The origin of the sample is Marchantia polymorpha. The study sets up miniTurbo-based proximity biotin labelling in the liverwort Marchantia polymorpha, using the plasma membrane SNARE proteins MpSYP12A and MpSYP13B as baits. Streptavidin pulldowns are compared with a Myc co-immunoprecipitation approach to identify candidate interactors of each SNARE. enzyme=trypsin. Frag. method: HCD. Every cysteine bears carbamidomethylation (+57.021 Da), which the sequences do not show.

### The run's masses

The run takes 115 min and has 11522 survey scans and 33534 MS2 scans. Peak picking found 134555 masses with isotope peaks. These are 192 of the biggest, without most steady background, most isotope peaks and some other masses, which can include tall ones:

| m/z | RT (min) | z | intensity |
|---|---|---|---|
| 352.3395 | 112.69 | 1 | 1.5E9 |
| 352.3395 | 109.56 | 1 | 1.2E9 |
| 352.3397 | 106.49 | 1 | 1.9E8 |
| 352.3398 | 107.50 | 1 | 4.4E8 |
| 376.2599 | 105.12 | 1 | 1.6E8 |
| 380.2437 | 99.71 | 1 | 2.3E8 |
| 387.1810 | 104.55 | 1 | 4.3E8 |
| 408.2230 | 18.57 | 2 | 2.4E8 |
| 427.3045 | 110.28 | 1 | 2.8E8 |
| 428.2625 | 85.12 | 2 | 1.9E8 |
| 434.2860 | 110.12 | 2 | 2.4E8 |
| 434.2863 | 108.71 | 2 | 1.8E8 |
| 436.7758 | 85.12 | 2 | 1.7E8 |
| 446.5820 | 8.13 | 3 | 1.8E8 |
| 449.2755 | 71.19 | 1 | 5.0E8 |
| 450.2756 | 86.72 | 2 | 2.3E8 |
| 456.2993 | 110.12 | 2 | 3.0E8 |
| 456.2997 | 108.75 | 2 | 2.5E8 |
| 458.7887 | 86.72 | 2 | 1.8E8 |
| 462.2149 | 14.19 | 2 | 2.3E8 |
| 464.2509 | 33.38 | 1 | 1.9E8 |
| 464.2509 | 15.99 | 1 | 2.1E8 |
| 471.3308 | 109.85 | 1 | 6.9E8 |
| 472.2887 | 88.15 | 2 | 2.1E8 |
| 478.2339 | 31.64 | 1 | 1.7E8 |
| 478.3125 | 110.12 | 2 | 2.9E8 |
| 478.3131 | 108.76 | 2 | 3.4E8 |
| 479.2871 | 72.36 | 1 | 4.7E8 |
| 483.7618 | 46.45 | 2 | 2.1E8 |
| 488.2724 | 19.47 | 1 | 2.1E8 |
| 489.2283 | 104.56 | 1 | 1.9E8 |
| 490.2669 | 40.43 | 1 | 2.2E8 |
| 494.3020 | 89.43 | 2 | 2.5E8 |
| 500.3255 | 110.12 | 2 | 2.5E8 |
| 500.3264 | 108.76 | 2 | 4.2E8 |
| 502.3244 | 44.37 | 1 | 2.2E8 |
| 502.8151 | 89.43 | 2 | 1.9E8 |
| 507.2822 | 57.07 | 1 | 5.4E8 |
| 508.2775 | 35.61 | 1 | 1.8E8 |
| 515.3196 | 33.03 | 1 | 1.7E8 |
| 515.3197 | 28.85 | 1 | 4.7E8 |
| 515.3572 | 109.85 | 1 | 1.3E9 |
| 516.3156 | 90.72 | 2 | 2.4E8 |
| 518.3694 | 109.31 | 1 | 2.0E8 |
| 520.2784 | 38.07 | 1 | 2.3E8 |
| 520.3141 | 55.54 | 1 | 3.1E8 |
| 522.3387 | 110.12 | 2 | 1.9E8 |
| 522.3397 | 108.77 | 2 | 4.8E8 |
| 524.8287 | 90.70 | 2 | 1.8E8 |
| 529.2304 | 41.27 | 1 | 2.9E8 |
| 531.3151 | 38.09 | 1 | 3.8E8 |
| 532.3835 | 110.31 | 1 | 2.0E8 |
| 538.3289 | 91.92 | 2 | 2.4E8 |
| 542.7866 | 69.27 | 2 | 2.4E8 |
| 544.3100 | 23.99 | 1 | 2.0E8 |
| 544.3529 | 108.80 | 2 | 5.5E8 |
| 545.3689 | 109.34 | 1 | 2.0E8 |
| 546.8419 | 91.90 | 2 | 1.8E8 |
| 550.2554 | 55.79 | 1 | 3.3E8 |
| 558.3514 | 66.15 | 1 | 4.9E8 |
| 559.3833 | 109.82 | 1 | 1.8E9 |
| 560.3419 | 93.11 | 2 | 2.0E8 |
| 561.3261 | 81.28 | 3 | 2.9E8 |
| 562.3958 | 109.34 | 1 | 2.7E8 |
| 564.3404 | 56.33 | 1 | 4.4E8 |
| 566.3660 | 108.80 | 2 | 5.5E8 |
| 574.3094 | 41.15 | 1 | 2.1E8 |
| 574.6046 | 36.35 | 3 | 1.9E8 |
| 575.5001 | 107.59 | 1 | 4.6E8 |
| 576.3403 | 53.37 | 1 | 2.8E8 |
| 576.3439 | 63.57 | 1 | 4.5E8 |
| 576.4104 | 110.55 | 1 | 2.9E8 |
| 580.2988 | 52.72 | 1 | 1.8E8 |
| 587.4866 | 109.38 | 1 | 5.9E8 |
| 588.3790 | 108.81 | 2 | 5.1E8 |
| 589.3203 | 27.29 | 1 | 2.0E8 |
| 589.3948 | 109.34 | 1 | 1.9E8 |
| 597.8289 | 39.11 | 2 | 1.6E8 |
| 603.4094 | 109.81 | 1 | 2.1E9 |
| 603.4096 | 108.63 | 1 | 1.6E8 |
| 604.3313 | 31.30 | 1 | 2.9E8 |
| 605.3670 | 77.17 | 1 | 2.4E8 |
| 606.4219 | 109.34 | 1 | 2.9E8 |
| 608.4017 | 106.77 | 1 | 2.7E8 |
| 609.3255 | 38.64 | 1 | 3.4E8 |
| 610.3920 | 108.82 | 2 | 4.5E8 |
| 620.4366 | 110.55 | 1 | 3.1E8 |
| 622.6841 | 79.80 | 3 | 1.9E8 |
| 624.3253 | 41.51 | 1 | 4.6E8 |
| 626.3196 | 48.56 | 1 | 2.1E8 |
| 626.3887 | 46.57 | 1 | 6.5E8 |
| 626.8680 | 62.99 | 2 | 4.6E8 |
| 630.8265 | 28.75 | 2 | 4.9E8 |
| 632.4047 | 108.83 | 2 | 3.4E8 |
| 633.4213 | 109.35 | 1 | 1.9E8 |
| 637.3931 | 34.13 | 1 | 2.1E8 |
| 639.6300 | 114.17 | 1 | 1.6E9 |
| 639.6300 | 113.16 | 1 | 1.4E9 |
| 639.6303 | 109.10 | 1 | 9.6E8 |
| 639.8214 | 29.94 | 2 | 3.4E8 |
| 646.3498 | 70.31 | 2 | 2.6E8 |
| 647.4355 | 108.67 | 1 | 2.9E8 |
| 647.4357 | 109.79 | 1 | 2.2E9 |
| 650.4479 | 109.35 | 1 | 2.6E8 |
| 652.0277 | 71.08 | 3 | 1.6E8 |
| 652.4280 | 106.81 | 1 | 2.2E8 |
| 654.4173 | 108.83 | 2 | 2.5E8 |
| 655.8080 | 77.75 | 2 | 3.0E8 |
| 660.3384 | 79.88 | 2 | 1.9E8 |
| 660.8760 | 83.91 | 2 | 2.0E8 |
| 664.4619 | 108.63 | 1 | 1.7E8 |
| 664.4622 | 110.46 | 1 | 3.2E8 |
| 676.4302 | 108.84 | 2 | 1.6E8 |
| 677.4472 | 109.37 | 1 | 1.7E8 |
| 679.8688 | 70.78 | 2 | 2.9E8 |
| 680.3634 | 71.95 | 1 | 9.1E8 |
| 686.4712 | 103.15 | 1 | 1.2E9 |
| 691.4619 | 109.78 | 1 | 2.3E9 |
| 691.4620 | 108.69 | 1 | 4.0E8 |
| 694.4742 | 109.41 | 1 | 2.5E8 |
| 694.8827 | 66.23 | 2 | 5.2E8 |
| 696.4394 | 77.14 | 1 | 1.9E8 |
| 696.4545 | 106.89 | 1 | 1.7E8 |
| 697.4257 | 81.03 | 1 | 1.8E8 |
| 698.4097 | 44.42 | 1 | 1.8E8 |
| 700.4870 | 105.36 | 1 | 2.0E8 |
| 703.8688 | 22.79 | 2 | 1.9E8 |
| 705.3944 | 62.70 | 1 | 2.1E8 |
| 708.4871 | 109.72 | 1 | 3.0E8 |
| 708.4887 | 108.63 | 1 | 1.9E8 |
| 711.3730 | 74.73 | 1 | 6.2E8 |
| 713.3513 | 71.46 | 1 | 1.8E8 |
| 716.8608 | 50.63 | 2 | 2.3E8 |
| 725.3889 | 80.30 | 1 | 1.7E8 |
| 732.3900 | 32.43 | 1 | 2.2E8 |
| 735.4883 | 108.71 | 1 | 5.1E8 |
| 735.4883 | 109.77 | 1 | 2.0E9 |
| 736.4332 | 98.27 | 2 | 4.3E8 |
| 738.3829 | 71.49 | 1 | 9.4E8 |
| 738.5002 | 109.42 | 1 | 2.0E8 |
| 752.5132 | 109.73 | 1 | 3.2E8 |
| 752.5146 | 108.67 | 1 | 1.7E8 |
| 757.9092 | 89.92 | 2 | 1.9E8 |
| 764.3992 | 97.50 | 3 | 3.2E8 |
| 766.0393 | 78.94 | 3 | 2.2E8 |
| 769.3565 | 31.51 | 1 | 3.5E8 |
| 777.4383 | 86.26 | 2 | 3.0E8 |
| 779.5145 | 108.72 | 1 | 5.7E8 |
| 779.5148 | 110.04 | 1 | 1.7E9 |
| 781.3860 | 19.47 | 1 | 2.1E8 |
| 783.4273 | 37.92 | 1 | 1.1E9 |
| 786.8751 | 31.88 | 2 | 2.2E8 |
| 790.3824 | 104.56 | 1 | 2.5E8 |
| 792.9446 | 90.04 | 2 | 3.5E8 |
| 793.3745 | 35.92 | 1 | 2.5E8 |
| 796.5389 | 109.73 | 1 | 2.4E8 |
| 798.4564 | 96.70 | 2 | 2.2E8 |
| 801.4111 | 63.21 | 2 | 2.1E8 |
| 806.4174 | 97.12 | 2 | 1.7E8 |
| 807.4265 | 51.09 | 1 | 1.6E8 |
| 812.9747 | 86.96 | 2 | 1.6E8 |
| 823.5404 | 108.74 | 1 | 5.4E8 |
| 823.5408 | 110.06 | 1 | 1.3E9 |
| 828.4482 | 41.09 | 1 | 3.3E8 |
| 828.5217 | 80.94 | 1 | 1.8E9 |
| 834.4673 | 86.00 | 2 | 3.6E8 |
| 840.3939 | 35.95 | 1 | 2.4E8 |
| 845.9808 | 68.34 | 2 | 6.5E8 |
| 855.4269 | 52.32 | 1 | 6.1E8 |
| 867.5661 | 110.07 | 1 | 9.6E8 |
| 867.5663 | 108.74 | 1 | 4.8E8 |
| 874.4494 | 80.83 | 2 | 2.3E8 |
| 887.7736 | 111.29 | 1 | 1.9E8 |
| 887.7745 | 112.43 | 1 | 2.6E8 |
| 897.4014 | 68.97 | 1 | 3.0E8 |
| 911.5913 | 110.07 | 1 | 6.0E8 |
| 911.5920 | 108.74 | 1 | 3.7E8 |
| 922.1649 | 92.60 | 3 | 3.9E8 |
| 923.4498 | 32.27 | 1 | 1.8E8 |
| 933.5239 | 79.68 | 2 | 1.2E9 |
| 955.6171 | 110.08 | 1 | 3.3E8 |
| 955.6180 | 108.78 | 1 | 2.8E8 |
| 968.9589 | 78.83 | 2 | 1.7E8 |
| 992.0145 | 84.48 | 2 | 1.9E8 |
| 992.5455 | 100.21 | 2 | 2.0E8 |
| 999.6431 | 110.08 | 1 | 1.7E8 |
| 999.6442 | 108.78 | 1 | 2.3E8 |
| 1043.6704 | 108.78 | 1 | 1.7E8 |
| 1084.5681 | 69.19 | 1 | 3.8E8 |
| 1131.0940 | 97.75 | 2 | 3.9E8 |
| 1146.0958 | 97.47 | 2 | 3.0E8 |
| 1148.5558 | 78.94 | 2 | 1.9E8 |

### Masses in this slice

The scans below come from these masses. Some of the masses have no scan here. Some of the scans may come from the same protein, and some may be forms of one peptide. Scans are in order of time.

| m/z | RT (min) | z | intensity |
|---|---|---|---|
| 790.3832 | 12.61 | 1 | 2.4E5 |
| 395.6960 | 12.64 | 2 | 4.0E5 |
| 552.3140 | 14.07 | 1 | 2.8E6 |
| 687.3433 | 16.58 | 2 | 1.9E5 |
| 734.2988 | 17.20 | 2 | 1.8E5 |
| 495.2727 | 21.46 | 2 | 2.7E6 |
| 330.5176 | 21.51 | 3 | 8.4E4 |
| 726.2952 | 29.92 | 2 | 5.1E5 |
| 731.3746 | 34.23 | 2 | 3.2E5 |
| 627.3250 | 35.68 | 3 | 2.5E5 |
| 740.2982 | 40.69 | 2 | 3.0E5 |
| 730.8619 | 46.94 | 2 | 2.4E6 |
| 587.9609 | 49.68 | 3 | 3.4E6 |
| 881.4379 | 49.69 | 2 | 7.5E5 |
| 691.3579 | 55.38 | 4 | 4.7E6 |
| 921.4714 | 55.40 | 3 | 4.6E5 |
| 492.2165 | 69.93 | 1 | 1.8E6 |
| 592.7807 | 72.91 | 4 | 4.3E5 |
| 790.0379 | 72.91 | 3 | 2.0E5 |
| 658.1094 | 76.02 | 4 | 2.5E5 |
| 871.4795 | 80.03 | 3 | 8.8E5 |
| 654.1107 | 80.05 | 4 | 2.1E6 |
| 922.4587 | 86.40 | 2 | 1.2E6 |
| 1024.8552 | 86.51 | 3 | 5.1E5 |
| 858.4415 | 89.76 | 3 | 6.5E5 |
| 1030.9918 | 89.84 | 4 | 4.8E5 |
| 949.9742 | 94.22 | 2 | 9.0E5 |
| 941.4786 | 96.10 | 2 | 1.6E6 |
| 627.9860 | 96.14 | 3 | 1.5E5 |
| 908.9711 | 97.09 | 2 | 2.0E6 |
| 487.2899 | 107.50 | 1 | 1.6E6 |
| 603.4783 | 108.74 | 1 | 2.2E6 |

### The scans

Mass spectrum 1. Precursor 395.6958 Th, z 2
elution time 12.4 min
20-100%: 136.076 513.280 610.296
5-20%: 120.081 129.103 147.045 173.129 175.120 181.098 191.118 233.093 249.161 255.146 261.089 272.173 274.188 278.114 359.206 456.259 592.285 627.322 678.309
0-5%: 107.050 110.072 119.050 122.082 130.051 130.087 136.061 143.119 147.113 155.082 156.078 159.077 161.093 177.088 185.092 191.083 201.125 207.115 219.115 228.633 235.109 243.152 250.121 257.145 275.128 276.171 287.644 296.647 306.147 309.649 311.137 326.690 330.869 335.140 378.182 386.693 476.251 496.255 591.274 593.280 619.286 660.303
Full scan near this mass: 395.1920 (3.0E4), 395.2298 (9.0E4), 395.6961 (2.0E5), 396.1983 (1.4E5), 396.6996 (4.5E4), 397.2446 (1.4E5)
Hits:
1. YNGPSPR | almost certain
Fragment ions: 136.076 Imm-Y, 155.082 int. GP, 175.120 y1, 185.092 int. PS, 228.633 y4++, 250.121 a2, 255.146 y2-NH3, 257.145 y5++, 261.089 b2-NH3, 272.173 y2, 278.114 b2, 335.140 b3, 359.206 y3, 386.693 precursor-H2O++, 456.259 y4, 496.255 y5-NH3, 513.280 y5, 610.296 y6-NH3, 627.322 y6

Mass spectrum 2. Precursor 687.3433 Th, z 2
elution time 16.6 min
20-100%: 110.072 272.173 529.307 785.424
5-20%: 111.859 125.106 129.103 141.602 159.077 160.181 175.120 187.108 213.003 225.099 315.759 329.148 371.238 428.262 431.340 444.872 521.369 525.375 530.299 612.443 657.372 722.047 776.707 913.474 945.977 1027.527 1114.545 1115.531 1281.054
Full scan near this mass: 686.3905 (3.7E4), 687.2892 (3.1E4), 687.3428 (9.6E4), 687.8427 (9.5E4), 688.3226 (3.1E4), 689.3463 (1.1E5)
Hits:
1. SATSNQQQTGVPR | almost certain
Fragment ions: 159.077 b2, 175.120 y1, 272.173 y2, 329.148 b4-H2O, 371.238 y3, 428.262 y4, 529.307 y5, 657.372 y6, 785.424 y7, 913.474 y8, 1027.527 y9, 1114.545 y10

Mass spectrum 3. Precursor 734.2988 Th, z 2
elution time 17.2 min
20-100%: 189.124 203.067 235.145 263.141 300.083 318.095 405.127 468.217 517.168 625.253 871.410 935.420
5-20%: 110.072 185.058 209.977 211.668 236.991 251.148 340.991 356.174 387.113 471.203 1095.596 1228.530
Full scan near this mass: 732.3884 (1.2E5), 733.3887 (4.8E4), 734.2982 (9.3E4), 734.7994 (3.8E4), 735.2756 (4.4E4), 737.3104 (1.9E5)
Hits:
1. DSDSQPGGVDDM[Oxidation]TK | highly likely
Fragment ions: 185.058 b2-H2O, 203.067 b2, 300.083 b3-H2O, 318.095 b3, 387.113 b4-H2O, 405.127 b4, 468.217 y9++, 625.253 y5, 935.420 y9

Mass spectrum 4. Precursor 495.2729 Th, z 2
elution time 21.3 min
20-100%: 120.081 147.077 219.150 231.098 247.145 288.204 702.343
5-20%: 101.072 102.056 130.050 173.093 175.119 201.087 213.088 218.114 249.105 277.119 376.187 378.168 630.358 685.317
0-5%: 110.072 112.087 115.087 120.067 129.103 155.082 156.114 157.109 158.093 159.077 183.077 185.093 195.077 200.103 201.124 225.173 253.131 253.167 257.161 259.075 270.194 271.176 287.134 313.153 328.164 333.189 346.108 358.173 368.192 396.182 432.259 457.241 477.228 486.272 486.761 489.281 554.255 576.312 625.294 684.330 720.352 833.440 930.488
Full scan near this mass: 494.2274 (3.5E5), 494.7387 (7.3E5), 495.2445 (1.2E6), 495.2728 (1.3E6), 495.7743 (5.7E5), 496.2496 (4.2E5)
Hits:
1. RLSETDIR | almost certain
Fragment ions: 102.056 Imm-E, 112.087 Imm-R-NH3, 157.109 y1-H2O, 158.093 y1-NH3, 175.119 y1, 253.167 b2-NH3, 270.194 b2, 271.176 y2-NH3, 288.204 y2, 486.272 b4, 486.761 precursor-NH3++, 684.330 b6-H2O, 685.317 b6-NH3, 702.343 b6, 720.352 y6, 833.440 y7

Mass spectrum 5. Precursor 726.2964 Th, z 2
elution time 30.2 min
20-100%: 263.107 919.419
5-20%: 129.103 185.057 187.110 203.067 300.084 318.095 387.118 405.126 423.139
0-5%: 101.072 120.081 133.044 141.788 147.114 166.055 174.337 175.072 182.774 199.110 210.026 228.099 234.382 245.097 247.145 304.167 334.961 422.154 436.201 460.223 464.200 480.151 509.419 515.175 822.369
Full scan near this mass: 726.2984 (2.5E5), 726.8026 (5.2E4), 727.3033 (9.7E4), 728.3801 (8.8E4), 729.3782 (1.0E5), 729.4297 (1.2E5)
Against scan 3, this peptide measures about 16.00 Da lighter. The peaks in common include scan 3's b2, b3 and b4. Shifted by that mass: that scan's y9 to 919.419.
Hits:
1. DSDSQPGGVDDMTK | highly likely
Fragment ions: 101.072 Imm-Q, 129.103 y1-H2O, 147.114 y1, 175.072 a2, 185.057 b2-H2O, 203.067 b2, 300.084 b3-H2O, 318.095 b3, 387.118 b4-H2O, 405.126 b4, 515.175 b5-H2O, 822.369 y8, 919.419 y9

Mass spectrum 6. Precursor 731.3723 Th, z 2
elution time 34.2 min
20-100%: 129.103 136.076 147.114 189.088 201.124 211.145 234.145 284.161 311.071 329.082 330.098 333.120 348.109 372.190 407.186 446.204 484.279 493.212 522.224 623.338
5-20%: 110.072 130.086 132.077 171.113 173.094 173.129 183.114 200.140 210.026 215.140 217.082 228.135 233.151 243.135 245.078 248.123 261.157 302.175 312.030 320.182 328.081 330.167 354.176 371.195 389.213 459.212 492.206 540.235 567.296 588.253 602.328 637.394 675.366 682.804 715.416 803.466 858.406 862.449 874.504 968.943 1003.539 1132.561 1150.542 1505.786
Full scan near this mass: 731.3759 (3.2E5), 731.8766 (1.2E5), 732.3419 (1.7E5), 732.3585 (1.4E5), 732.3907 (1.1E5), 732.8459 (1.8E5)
Hits:
1. TDLEEAKAQEISK | almost certain
Fragment ions: 129.103 y1-H2O, 130.086 y1-NH3, 147.114 y1, 189.088 a2, 217.082 b2, 234.145 y2, 302.175 a3, 330.167 b3, 371.195 int. QEI, 459.212 b4, 588.253 b5, 623.338 y11++, 675.366 y6, 803.466 y7, 874.504 y8, 1003.539 y9
Another precursor seems to contribute: EVDEQM[Oxidation]INVQNK [z=2] - 261.157 y2, 389.213 y3, 602.328 y5, 715.416 y6, 862.449 y7

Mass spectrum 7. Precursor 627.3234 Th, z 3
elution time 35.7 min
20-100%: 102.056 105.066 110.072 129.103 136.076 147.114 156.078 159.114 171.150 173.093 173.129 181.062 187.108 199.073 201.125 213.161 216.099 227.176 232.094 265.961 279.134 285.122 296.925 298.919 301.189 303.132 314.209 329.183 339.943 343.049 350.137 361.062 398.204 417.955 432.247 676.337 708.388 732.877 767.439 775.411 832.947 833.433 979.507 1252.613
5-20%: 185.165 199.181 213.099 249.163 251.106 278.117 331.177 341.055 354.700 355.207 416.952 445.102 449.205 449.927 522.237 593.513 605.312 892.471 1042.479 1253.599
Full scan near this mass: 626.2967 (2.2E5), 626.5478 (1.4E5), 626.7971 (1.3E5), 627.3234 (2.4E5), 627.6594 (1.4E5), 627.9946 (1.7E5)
Hits:
1. SQSILVSGESGAGKTETTK | highly likely
Fragment ions: 102.056 Imm-E, 129.103 y1-H2O, 147.114 y1, 199.073 b2-NH3, 216.099 b2, 285.122 b3-H2O, 303.132 b3, 314.209 int. SIL, 329.183 int. QSI, 398.204 b4-H2O, 676.337 y14++, 732.877 y15++, 832.947 y17++, 892.471 y9, 979.507 y10, 1252.613 y13

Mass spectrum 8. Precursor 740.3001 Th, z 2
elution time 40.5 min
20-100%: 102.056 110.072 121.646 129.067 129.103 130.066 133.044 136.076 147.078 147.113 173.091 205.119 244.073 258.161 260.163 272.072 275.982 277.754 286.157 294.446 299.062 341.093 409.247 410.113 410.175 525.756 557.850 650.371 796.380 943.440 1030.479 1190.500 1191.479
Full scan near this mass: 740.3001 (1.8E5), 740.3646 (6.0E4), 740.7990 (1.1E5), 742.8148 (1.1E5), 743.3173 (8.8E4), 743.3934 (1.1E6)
Hits:
1. ECCSFSNGEYVK | almost certain
Fragment ions: 102.056 a1, 129.103 y1-H2O, 133.044 Imm-C(cam), 136.076 Imm-Y, 147.113 y1, 272.072 b2-H2O, 409.247 y3, 796.380 y7, 943.440 y8, 1030.479 y9, 1190.500 y10

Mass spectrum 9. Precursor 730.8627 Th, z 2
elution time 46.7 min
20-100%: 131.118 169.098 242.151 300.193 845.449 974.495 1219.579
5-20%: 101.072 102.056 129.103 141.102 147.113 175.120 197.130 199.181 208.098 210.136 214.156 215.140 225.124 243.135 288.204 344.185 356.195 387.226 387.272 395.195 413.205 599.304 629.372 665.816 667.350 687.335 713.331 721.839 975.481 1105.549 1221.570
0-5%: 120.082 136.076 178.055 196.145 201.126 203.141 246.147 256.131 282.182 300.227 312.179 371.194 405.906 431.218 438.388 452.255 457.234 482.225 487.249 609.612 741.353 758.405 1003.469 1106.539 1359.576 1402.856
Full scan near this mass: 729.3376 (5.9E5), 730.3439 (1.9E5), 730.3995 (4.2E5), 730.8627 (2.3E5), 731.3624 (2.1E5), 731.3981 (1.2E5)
Hits:
1. LQNMESENQVLR | almost certain
Fragment ions: 101.072 Imm-Q, 102.056 Imm-E, 175.120 y1, 214.156 a2, 225.124 b2-NH3, 242.151 b2, 288.204 y2, 356.195 b3, 371.194 y6-NH3++, 387.272 y3, 629.372 y5, 665.816 y11-NH3++, 845.449 y7, 974.495 y8, 1219.579 y10

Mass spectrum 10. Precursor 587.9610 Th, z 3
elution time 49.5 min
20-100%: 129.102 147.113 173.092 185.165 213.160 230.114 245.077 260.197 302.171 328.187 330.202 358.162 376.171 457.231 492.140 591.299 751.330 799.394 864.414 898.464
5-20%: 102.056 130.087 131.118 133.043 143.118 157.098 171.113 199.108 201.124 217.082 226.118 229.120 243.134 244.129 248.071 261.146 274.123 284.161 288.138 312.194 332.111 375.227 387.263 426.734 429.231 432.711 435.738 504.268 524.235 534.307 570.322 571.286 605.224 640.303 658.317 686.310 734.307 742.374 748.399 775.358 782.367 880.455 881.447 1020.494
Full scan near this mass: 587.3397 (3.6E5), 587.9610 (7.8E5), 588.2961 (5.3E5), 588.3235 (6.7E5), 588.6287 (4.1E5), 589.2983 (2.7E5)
Hits:
1. VLDKNGDGVICSEDLK | almost certain
Fragment ions: 102.056 Imm-E, 129.102 y1-H2O, 130.087 y1-NH3, 133.043 Imm-C(cam), 147.113 y1, 157.098 int. GV, 185.165 a2, 201.124 int. LD-CO, 213.160 b2, 217.082 int. SE, 229.120 int. LD, 244.129 int. DK, 245.077 int. ED, 248.071 int. CS, 260.197 y2, 274.123 int. IC, 328.187 b3, 332.111 int. SED, 358.162 int. EDL, 375.227 y3, 376.171 y6++, 432.711 y7++, 492.140 int. CSED, 504.268 y4, 570.322 b5, 591.299 y5, 734.307 y6-NH3, 742.374 b7, 751.330 y6, 775.358 y14++, 782.367 b8-NH3, 799.394 b8, 864.414 y7, 880.455 b9-H2O, 898.464 b9

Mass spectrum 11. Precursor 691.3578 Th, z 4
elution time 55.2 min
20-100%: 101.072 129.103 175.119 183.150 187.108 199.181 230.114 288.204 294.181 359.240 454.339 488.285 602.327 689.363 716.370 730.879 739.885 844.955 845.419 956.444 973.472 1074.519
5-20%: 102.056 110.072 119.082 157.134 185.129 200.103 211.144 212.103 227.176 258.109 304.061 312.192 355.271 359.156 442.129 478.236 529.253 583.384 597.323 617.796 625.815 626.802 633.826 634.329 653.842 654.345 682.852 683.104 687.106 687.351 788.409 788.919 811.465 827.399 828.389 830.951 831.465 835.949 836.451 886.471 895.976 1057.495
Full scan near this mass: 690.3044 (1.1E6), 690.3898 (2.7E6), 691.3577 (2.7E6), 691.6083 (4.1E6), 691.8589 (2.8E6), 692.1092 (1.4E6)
Hits:
1. LLKVEGNSAAHGEATPLTQENNEALR | almost certain
Fragment ions: 101.072 Imm-Q, 102.056 Imm-E, 110.072 Imm-H, 157.134 int. AL-CO, 175.119 y1, 183.150 int. PL-CO, 185.129 int. AL, 199.181 a2, 211.144 int. PL, 212.103 int. TQ-H2O, 227.176 b2, 230.114 int. TQ, 258.109 int. QE, 288.204 y2, 312.192 b6-NH3++, 355.271 b3, 359.156 int. TQE, 359.240 y3, 454.339 b4, 478.236 y8-H2O++, 488.285 y4, 529.253 y9-NH3++, 583.384 b5, 597.323 b18+++, 602.327 y5, 633.826 y11-H2O++, 653.842 b13++, 654.345 b13++ iso1, 687.106 precursor-NH3++++, 687.351 precursor-NH3++++ iso1, 689.363 b14++, 716.370 y6, 730.879 b15-H2O++, 739.885 b15++, 788.409 b16++, 827.399 y7-H2O, 828.389 y7-NH3, 835.949 b17-H2O++, 836.451 b17-H2O++ iso1, 844.955 b17++, 845.419 y7, 886.471 b18-H2O++, 956.444 y8-NH3, 973.472 y8, 1057.495 y9-NH3, 1074.519 y9

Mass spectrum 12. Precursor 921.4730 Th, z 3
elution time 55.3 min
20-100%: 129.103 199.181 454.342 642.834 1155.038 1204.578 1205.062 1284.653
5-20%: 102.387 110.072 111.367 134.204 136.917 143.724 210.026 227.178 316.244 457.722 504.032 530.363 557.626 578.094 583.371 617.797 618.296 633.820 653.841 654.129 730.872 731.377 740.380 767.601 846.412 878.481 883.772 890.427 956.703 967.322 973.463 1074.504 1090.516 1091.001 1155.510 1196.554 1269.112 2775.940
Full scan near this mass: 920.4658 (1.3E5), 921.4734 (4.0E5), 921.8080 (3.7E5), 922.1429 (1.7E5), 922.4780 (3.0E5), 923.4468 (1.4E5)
Same neutral mass as scan 11, in a different charge state and at about the same time. Recurring here: scan 11's b2, b4, b5, b13++, y8 and y9.
Hits:
1. LLKVEGNSAAHGEATPLTQENNEALR | highly likely
Fragment ions: 110.072 Imm-H, 199.181 a2, 227.178 b2, 454.342 b4, 583.371 b5, 633.820 y11-H2O++, 642.834 y11++, 653.841 b13++, 730.872 b15-H2O++, 731.377 b15-NH3++, 883.772 y25+++, 890.427 y16++, 973.463 y8, 1074.504 y9, 1090.516 y21++, 1155.038 y22++, 1204.578 y23++, 1284.653 y11

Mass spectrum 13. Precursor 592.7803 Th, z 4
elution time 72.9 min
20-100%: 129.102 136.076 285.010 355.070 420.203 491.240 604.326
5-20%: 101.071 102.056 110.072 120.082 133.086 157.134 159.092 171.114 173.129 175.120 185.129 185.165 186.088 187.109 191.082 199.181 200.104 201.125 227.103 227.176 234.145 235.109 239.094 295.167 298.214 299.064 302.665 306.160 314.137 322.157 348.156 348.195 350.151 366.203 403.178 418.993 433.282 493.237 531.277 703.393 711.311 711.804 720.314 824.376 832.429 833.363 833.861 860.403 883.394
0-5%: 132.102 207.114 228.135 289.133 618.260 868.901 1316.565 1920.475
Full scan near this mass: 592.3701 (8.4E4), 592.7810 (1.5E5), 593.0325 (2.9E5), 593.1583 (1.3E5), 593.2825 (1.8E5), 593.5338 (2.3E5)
Hits:
1. YWDDKYGTHSVSPEVIANMR | highly likely
Fragment ions: 102.056 Imm-E, 110.072 Imm-H, 136.076 Imm-Y, 159.092 Imm-W, 175.120 y1, 289.133 y2-NH3, 302.665 y5++, 306.160 y2, 314.137 int. SPE, 322.157 a2, 350.151 b2, 403.178 y3-NH3, 420.203 y3, 491.240 y4, 604.326 y5, 618.260 b10-H2O++, 703.393 y6, 711.311 b12-H2O++, 711.804 b12-NH3++, 720.314 b12++, 832.429 y7, 833.363 b14++, 833.861 b14++ iso1

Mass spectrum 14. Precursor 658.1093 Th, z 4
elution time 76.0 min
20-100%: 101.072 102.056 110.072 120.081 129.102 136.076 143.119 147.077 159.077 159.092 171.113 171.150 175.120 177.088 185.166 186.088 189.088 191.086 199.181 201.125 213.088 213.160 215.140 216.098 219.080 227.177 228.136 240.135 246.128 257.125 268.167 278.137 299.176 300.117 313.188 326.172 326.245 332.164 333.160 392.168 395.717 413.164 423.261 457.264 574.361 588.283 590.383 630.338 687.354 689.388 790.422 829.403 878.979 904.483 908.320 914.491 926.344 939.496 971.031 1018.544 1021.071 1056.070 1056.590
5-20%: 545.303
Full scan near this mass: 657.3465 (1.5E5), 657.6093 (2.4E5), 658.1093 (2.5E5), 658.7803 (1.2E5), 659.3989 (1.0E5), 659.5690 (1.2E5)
Hits:
1. M[Oxidation]ALGQAVLAAERVPSVEVTDAKVEK picked at isotope +2 | highly likely
Fragment ions: 101.072 Imm-Q, 102.056 Imm-E, 129.102 y1-H2O, 191.086 a2, 219.080 b2, 257.125 int. GQA, 268.167 b3-CH4SO, 332.164 b3, 395.717 y7++, 574.361 y5, 588.283 b6, 687.354 b7, 689.388 y6, 790.422 y7, 878.979 y16++, 914.491 y17++, 971.031 y18++, 1018.544 y9, 1056.070 y20++

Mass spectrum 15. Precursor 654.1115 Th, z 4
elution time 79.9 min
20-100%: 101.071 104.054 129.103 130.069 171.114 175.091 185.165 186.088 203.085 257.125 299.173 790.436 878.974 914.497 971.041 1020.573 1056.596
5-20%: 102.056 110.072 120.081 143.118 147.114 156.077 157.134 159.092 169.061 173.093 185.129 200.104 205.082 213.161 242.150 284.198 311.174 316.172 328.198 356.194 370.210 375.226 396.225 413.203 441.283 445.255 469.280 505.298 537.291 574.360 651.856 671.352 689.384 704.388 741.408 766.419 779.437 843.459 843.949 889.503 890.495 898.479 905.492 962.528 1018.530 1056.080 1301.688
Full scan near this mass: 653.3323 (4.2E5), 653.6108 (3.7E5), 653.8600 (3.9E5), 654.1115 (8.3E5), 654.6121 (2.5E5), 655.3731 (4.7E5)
Hits:
1. MALGQAVLAAERVPSVEVTDAKVEK picked at isotope +2 | almost certain
Fragment ions: 101.071 Imm-Q, 102.056 Imm-E, 104.054 Imm-M, 129.103 y1-H2O, 130.069 y2-NH3++, 143.118 int. LG-CO, 147.114 y1, 157.134 int. AL-CO, 171.114 int. LG, 175.091 a2, 185.129 int. AL, 185.165 int. VL-CO, 186.088 int. GQ, 200.104 int. QA, 203.085 b2, 213.161 int. VL, 242.150 int. ALG, 257.125 int. GQA, 284.198 int. AVL, 299.173 int. LGQ, 316.172 b3, 356.194 int. GQAV, 370.210 int. ALGQ, 375.226 y3, 413.203 int. PSVE, 445.255 y8++, 574.360 y5, 671.352 b7, 689.384 y6, 704.388 b14++, 766.419 b8-H2O, 779.437 b23+++, 790.436 y7, 843.459 y15++, 878.974 y16++, 889.503 y8, 905.492 y17-H2O++, 914.497 y17++, 962.528 y18-NH3++, 971.041 y18++, 1018.530 y9, 1020.573 y19++, 1056.080 y20++, 1301.688 y12

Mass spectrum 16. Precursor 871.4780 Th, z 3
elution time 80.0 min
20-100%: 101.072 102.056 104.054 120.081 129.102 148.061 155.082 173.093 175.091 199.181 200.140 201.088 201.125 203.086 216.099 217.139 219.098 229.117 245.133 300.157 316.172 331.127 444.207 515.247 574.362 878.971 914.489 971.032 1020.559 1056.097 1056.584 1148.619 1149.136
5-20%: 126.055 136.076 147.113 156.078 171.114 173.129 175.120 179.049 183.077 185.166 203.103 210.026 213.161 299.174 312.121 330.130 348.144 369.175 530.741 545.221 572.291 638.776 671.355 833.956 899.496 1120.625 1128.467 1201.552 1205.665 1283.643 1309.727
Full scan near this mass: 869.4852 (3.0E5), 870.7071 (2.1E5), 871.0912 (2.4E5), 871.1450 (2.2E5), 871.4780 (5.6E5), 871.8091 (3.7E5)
Hits:
1. MALGQAVLAAERVPSVEVTDAKVEK picked at isotope +1 | highly likely
Fragment ions: 101.072 Imm-Q, 102.056 Imm-E, 104.054 Imm-M, 129.102 y1-H2O, 147.113 y1, 175.091 a2, 203.086 b2, 299.174 int. LGQ, 316.172 b3, 572.291 b6, 574.362 y5, 671.355 b7, 878.971 y16++, 914.489 y17++, 971.032 y18++, 1020.559 y19++, 1056.097 y20++, 1148.619 y22++

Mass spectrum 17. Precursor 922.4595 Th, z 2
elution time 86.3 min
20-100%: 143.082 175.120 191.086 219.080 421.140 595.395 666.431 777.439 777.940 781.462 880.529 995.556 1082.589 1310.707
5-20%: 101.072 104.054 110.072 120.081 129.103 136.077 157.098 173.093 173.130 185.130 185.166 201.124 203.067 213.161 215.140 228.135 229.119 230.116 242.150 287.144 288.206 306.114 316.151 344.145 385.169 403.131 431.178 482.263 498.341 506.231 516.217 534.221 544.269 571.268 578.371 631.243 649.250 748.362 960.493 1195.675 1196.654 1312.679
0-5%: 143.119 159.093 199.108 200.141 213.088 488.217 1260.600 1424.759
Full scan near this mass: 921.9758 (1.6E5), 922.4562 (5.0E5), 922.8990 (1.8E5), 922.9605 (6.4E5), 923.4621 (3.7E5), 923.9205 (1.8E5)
Hits:
1. SMSDIDLSDVDAPPLLR | almost certain
Fragment ions: 104.054 Imm-M, 173.130 int. LS-CO, 175.120 y1, 191.086 a2, 201.124 int. LS, 203.067 int. SD, 219.080 b2, 229.119 int. DI, 288.206 y2, 306.114 b3, 316.151 int. SDI, 344.145 int. DID, 403.131 b4-H2O, 421.140 b4, 431.178 int. SDID, 498.341 y4, 506.231 a5, 516.217 b5-H2O, 534.221 b5, 578.371 y5-NH3, 595.395 y5, 631.243 b6-H2O, 649.250 b6, 666.431 y6, 781.462 y7, 880.529 y8, 995.556 y9, 1082.589 y10, 1195.675 y11, 1310.707 y12

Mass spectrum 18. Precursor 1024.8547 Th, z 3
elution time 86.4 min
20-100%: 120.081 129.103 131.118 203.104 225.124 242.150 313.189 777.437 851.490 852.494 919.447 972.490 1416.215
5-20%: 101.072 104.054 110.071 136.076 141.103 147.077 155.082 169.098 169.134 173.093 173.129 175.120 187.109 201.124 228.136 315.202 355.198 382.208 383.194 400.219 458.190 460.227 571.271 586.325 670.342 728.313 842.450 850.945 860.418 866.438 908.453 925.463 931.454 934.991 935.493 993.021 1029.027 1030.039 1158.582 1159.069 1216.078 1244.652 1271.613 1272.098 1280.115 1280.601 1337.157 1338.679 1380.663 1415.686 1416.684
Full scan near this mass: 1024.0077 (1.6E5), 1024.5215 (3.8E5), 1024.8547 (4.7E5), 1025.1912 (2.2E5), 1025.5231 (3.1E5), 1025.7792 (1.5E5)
Hits:
1. LQASLQDMQLQVQAASDSLIQEREQNK picked at isotope +1 | highly likely
Fragment ions: 101.072 Imm-Q, 104.054 Imm-M, 129.103 y1-H2O, 225.124 b2-NH3, 242.150 b2, 313.189 b3, 382.208 b4-H2O, 383.194 b4-NH3, 400.219 b4, 908.453 y16++, 931.454 y7, 972.490 y17++, 1029.027 y18++, 1158.582 y20++, 1216.078 y21++, 1244.652 y10, 1271.613 y22-NH3++, 1280.115 y22++, 1338.679 b12-NH3, 1415.686 y25++

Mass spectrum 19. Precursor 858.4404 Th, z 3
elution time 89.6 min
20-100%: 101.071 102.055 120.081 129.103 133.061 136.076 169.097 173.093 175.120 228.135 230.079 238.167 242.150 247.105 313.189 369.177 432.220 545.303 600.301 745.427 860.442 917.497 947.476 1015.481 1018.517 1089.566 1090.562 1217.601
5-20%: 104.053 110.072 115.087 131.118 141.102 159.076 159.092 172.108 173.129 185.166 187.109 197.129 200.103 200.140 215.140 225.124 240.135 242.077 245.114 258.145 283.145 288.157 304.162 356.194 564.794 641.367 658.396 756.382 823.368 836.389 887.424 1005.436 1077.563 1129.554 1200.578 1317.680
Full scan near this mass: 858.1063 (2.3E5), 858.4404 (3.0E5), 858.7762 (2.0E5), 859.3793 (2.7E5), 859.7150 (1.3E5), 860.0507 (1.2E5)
Hits:
1. LQASLQDMQLQVQAASDSLIQER picked at isotope +1 | almost certain
Fragment ions: 101.071 Imm-Q, 102.055 Imm-E, 104.053 Imm-M, 159.076 int. AS, 172.108 int. QA-CO, 175.120 y1, 200.103 int. QA, 200.140 int. QV-CO, 225.124 b2-NH3, 228.135 int. QV, 242.150 b2, 304.162 y2, 313.189 b3, 356.194 int. QVQ, 432.220 y3, 545.303 y4, 600.301 y11-H2O++, 641.367 b6, 658.396 y5, 745.427 y6, 756.382 b7, 860.442 y7, 887.424 b8, 947.476 y8, 1015.481 b9, 1018.517 y9, 1089.566 y10, 1090.562 y10 iso1, 1200.578 y11-NH3, 1217.601 y11

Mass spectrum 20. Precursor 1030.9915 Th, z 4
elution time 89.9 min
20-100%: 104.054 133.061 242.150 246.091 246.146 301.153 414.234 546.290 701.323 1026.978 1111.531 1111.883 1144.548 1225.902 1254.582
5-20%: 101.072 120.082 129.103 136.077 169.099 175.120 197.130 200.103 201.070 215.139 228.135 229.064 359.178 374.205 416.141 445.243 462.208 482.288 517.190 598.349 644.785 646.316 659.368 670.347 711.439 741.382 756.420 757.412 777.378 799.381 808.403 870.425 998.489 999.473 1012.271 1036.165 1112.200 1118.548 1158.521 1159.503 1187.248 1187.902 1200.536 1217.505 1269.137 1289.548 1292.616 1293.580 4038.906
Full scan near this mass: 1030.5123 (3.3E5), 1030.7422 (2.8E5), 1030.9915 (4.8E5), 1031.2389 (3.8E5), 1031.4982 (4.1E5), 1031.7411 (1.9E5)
Hits: no reliable match

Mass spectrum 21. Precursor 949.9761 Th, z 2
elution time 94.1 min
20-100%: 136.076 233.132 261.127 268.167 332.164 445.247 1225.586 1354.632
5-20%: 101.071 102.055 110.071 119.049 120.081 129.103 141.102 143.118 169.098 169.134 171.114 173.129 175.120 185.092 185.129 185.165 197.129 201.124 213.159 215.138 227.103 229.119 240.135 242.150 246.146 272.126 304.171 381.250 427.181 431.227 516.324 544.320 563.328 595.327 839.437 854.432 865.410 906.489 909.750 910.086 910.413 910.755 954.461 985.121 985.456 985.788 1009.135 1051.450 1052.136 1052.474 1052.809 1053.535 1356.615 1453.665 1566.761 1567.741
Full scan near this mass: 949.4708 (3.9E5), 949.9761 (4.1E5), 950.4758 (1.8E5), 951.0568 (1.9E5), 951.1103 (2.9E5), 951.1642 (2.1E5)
Hits:
1. M[Oxidation]LALVEGDVDFEQFLR picked at isotope +1 | almost certain
Fragment ions: 101.071 Imm-Q, 102.055 Imm-E, 120.081 Imm-F, 175.120 y1, 185.129 int. LA, 185.165 int. LV-CO, 197.129 b2-CH4SO, 201.124 int. VE-CO, 213.159 int. LV, 229.119 int. VE, 233.132 a2, 261.127 b2, 268.167 b3-CH4SO, 272.126 int. GDV, 304.171 a3, 332.164 b3, 381.250 b4-CH4SO, 445.247 b4, 516.324 a5, 544.320 b5, 563.328 y4, 839.437 y6, 954.461 y7, 1053.535 y8, 1225.586 y10, 1354.632 y11, 1566.761 y13

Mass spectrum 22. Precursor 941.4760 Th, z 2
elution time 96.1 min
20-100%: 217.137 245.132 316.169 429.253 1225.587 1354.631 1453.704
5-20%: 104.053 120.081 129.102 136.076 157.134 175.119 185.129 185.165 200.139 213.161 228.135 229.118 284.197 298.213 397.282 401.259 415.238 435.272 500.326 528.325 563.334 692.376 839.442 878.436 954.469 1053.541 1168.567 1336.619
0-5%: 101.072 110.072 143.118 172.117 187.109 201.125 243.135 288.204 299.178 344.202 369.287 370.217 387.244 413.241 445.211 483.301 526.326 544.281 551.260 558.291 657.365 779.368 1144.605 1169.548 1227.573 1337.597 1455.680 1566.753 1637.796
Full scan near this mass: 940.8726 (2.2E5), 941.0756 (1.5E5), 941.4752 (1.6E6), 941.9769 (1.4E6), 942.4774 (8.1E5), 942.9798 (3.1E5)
Hits:
1. MLALVEGDVDFEQFLR | almost certain
Fragment ions: 101.072 Imm-Q, 104.053 Imm-M, 120.081 Imm-F, 157.134 int. LA-CO, 175.119 y1, 185.129 int. LA, 185.165 int. LV-CO, 201.125 int. VE-CO, 213.161 int. LV, 217.137 a2, 229.118 int. VE, 245.132 b2, 284.197 int. ALV, 288.204 y2, 298.213 int. LAL, 316.169 b3, 397.282 int. LALV, 401.259 a4, 413.241 int. ALVE, 429.253 b4, 435.272 y3, 500.326 a5, 528.325 b5, 563.334 y4, 657.365 b6, 692.376 y5, 839.442 y6, 954.469 y7, 1053.541 y8, 1168.567 y9, 1225.587 y10, 1336.619 y11-H2O, 1337.597 y11-NH3, 1354.631 y11, 1453.704 y12

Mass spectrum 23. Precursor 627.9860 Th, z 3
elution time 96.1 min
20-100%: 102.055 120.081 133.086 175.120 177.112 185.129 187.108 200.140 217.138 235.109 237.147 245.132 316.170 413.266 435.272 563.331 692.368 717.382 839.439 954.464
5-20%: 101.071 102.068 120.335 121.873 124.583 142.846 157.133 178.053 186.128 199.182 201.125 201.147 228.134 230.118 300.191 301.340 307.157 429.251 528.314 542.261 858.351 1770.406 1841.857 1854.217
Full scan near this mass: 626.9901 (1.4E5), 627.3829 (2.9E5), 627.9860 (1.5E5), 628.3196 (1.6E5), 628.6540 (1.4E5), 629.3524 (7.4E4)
The same neutral mass as scan 22, at another charge and at about the same time. The peaks in common include scan 22's b4, b5, y1, y3, y4, y5, y6 and y7.
Hits:
1. MLALVEGDVDFEQFLR | almost certain
Fragment ions: 101.071 Imm-Q, 102.055 Imm-E, 120.081 Imm-F, 175.120 y1, 217.138 a2, 245.132 b2, 316.170 b3, 429.251 b4, 435.272 y3, 528.314 b5, 563.331 y4, 692.368 y5, 839.439 y6, 954.464 y7

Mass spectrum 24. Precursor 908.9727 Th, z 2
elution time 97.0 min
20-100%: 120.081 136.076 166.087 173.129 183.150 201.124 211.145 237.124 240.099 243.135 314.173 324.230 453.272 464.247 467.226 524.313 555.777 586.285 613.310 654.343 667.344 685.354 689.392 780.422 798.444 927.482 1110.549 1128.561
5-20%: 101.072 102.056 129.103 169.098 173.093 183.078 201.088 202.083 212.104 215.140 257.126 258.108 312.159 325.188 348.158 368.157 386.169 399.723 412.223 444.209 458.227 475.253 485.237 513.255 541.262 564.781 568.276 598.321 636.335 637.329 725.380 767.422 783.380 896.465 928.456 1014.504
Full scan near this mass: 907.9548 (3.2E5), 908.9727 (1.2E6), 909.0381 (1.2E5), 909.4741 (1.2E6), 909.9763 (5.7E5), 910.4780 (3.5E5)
Hits:
1. TVEQQVLESNPLLEAF | almost certain
Fragment ions: 101.072 Imm-Q, 102.056 Imm-E, 120.081 Imm-F, 166.087 y1, 173.093 int. EA-CO, 173.129 a2, 183.078 int. EA-H2O, 183.150 int. PL-CO, 201.088 int. EA, 201.124 b2, 202.083 int. SN, 211.145 int. PL, 212.104 int. NP, 215.140 int. LE-CO, 237.124 y2, 240.099 int. EQ-H2O, 243.135 int. LE, 257.126 int. QQ, 258.108 int. EQ, 312.159 b3-H2O, 314.173 int. LEA, 324.230 int. PLL, 325.188 int. NPL, 348.158 y3-H2O, 368.157 int. EQQ-H2O, 386.169 int. EQQ, 412.223 int. SNPL, 444.209 int. LESN, 453.272 int. PLLE, 458.227 b4, 485.237 int. VEQQ, 524.313 int. PLLEA, 568.276 b5-H2O, 586.285 b5, 667.344 b6-H2O, 685.354 b6, 689.392 y6, 780.422 b7-H2O, 798.444 b7, 927.482 b8, 1110.549 b10-H2O, 1128.561 b10

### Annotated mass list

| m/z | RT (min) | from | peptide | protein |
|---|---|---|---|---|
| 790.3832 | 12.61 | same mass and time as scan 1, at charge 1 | YNGPSPR | EF-hand domain-containing protein (A0A176VXV0) |
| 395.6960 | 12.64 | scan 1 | YNGPSPR | EF-hand domain-containing protein (A0A176VXV0) |
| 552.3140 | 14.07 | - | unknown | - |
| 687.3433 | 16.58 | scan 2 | SATSNQQQTGVPR | Uncharacterized protein (A0A2R6XJF7) |
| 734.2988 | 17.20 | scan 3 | DSDSQPGGVDDM[Oxidation]TK | Uncharacterized protein (A0A2R6XJF7) |
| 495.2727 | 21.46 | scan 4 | RLSETDIR | EF-hand domain-containing protein (A0A176VXV0) |
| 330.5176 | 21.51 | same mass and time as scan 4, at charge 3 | RLSETDIR | EF-hand domain-containing protein (A0A176VXV0) |
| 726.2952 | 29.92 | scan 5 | DSDSQPGGVDDMTK | Uncharacterized protein (A0A2R6XJF7) |
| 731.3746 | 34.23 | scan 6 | TDLEEAKAQEISK | Uncharacterized protein (A0A2R6XJF7) |
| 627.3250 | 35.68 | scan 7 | SQSILVSGESGAGKTETTK | Uncharacterized protein (A0A2R6XJF7) |
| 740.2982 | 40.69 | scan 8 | ECCSFSNGEYVK | Uncharacterized protein (A0A2R6XJF7) |
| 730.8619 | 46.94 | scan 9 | LQNMESENQVLR | Uncharacterized protein (A0A2R6XJF7) |
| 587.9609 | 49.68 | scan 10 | VLDKNGDGVICSEDLK | EF-hand domain-containing protein (A0A176VXV0) |
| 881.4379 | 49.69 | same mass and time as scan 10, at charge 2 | VLDKNGDGVICSEDLK | EF-hand domain-containing protein (A0A176VXV0) |
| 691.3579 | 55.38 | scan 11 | LLKVEGNSAAHGEATPLTQENNEALR | EF-hand domain-containing protein (A0A176VXV0) |
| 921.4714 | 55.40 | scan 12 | LLKVEGNSAAHGEATPLTQENNEALR | EF-hand domain-containing protein (A0A176VXV0) |
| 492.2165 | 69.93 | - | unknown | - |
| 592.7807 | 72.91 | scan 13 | YWDDKYGTHSVSPEVIANMR | Uncharacterized protein (A0A2R6XJF7) |
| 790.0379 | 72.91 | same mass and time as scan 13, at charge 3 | YWDDKYGTHSVSPEVIANMR | Uncharacterized protein (A0A2R6XJF7) |
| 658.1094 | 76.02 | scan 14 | M[Oxidation]ALGQAVLAAERVPSVEVTDAKVEK picked at isotope +2 | Uncharacterized protein (A0A2R6XJF7) |
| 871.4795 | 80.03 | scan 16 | MALGQAVLAAERVPSVEVTDAKVEK picked at isotope +1 | Uncharacterized protein (A0A2R6XJF7) |
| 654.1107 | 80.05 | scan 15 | MALGQAVLAAERVPSVEVTDAKVEK picked at isotope +2 | Uncharacterized protein (A0A2R6XJF7) |
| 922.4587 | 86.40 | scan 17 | SMSDIDLSDVDAPPLLR | Uncharacterized protein (A0A2R6XJF7) |
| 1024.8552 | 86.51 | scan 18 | LQASLQDMQLQVQAASDSLIQEREQNK picked at isotope +1 | Uncharacterized protein (A0A2R6XJF7) |
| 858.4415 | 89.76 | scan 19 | LQASLQDMQLQVQAASDSLIQER picked at isotope +1 | Uncharacterized protein (A0A2R6XJF7) |
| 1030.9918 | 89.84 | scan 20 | unknown | - |
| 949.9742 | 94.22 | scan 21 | M[Oxidation]LALVEGDVDFEQFLR picked at isotope +1 | EF-hand domain-containing protein (A0A176VXV0) |
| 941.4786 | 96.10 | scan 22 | MLALVEGDVDFEQFLR | EF-hand domain-containing protein (A0A176VXV0) |
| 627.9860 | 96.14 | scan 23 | MLALVEGDVDFEQFLR | EF-hand domain-containing protein (A0A176VXV0) |
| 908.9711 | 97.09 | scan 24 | TVEQQVLESNPLLEAF | Uncharacterized protein (A0A2R6XJF7) |
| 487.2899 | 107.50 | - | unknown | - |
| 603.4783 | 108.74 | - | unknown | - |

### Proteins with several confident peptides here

- Scans 1, 4, 10, 11, 12, 21, 22 and 23: 5 peptides of EF-hand domain-containing protein (AXG93_4368s1030, A0A176VXV0). These scans cover residues 223-264, 269-284, 296-303 and 335-341 of its 346 residues.
- Scans 2, 3, 5, 6, 7, 8, 9, 13, 14, 15, 16, 17, 18, 19 and 24: 12 peptides of Uncharacterized protein (MARPO_0012s0190, A0A2R6XJF7). These scans cover residues 55-68, 148-166, 185-200, 912-976, 1040-1051, 1376-1387, 1455-1474, 1507-1523 and 1577-1589 of its 1836 residues.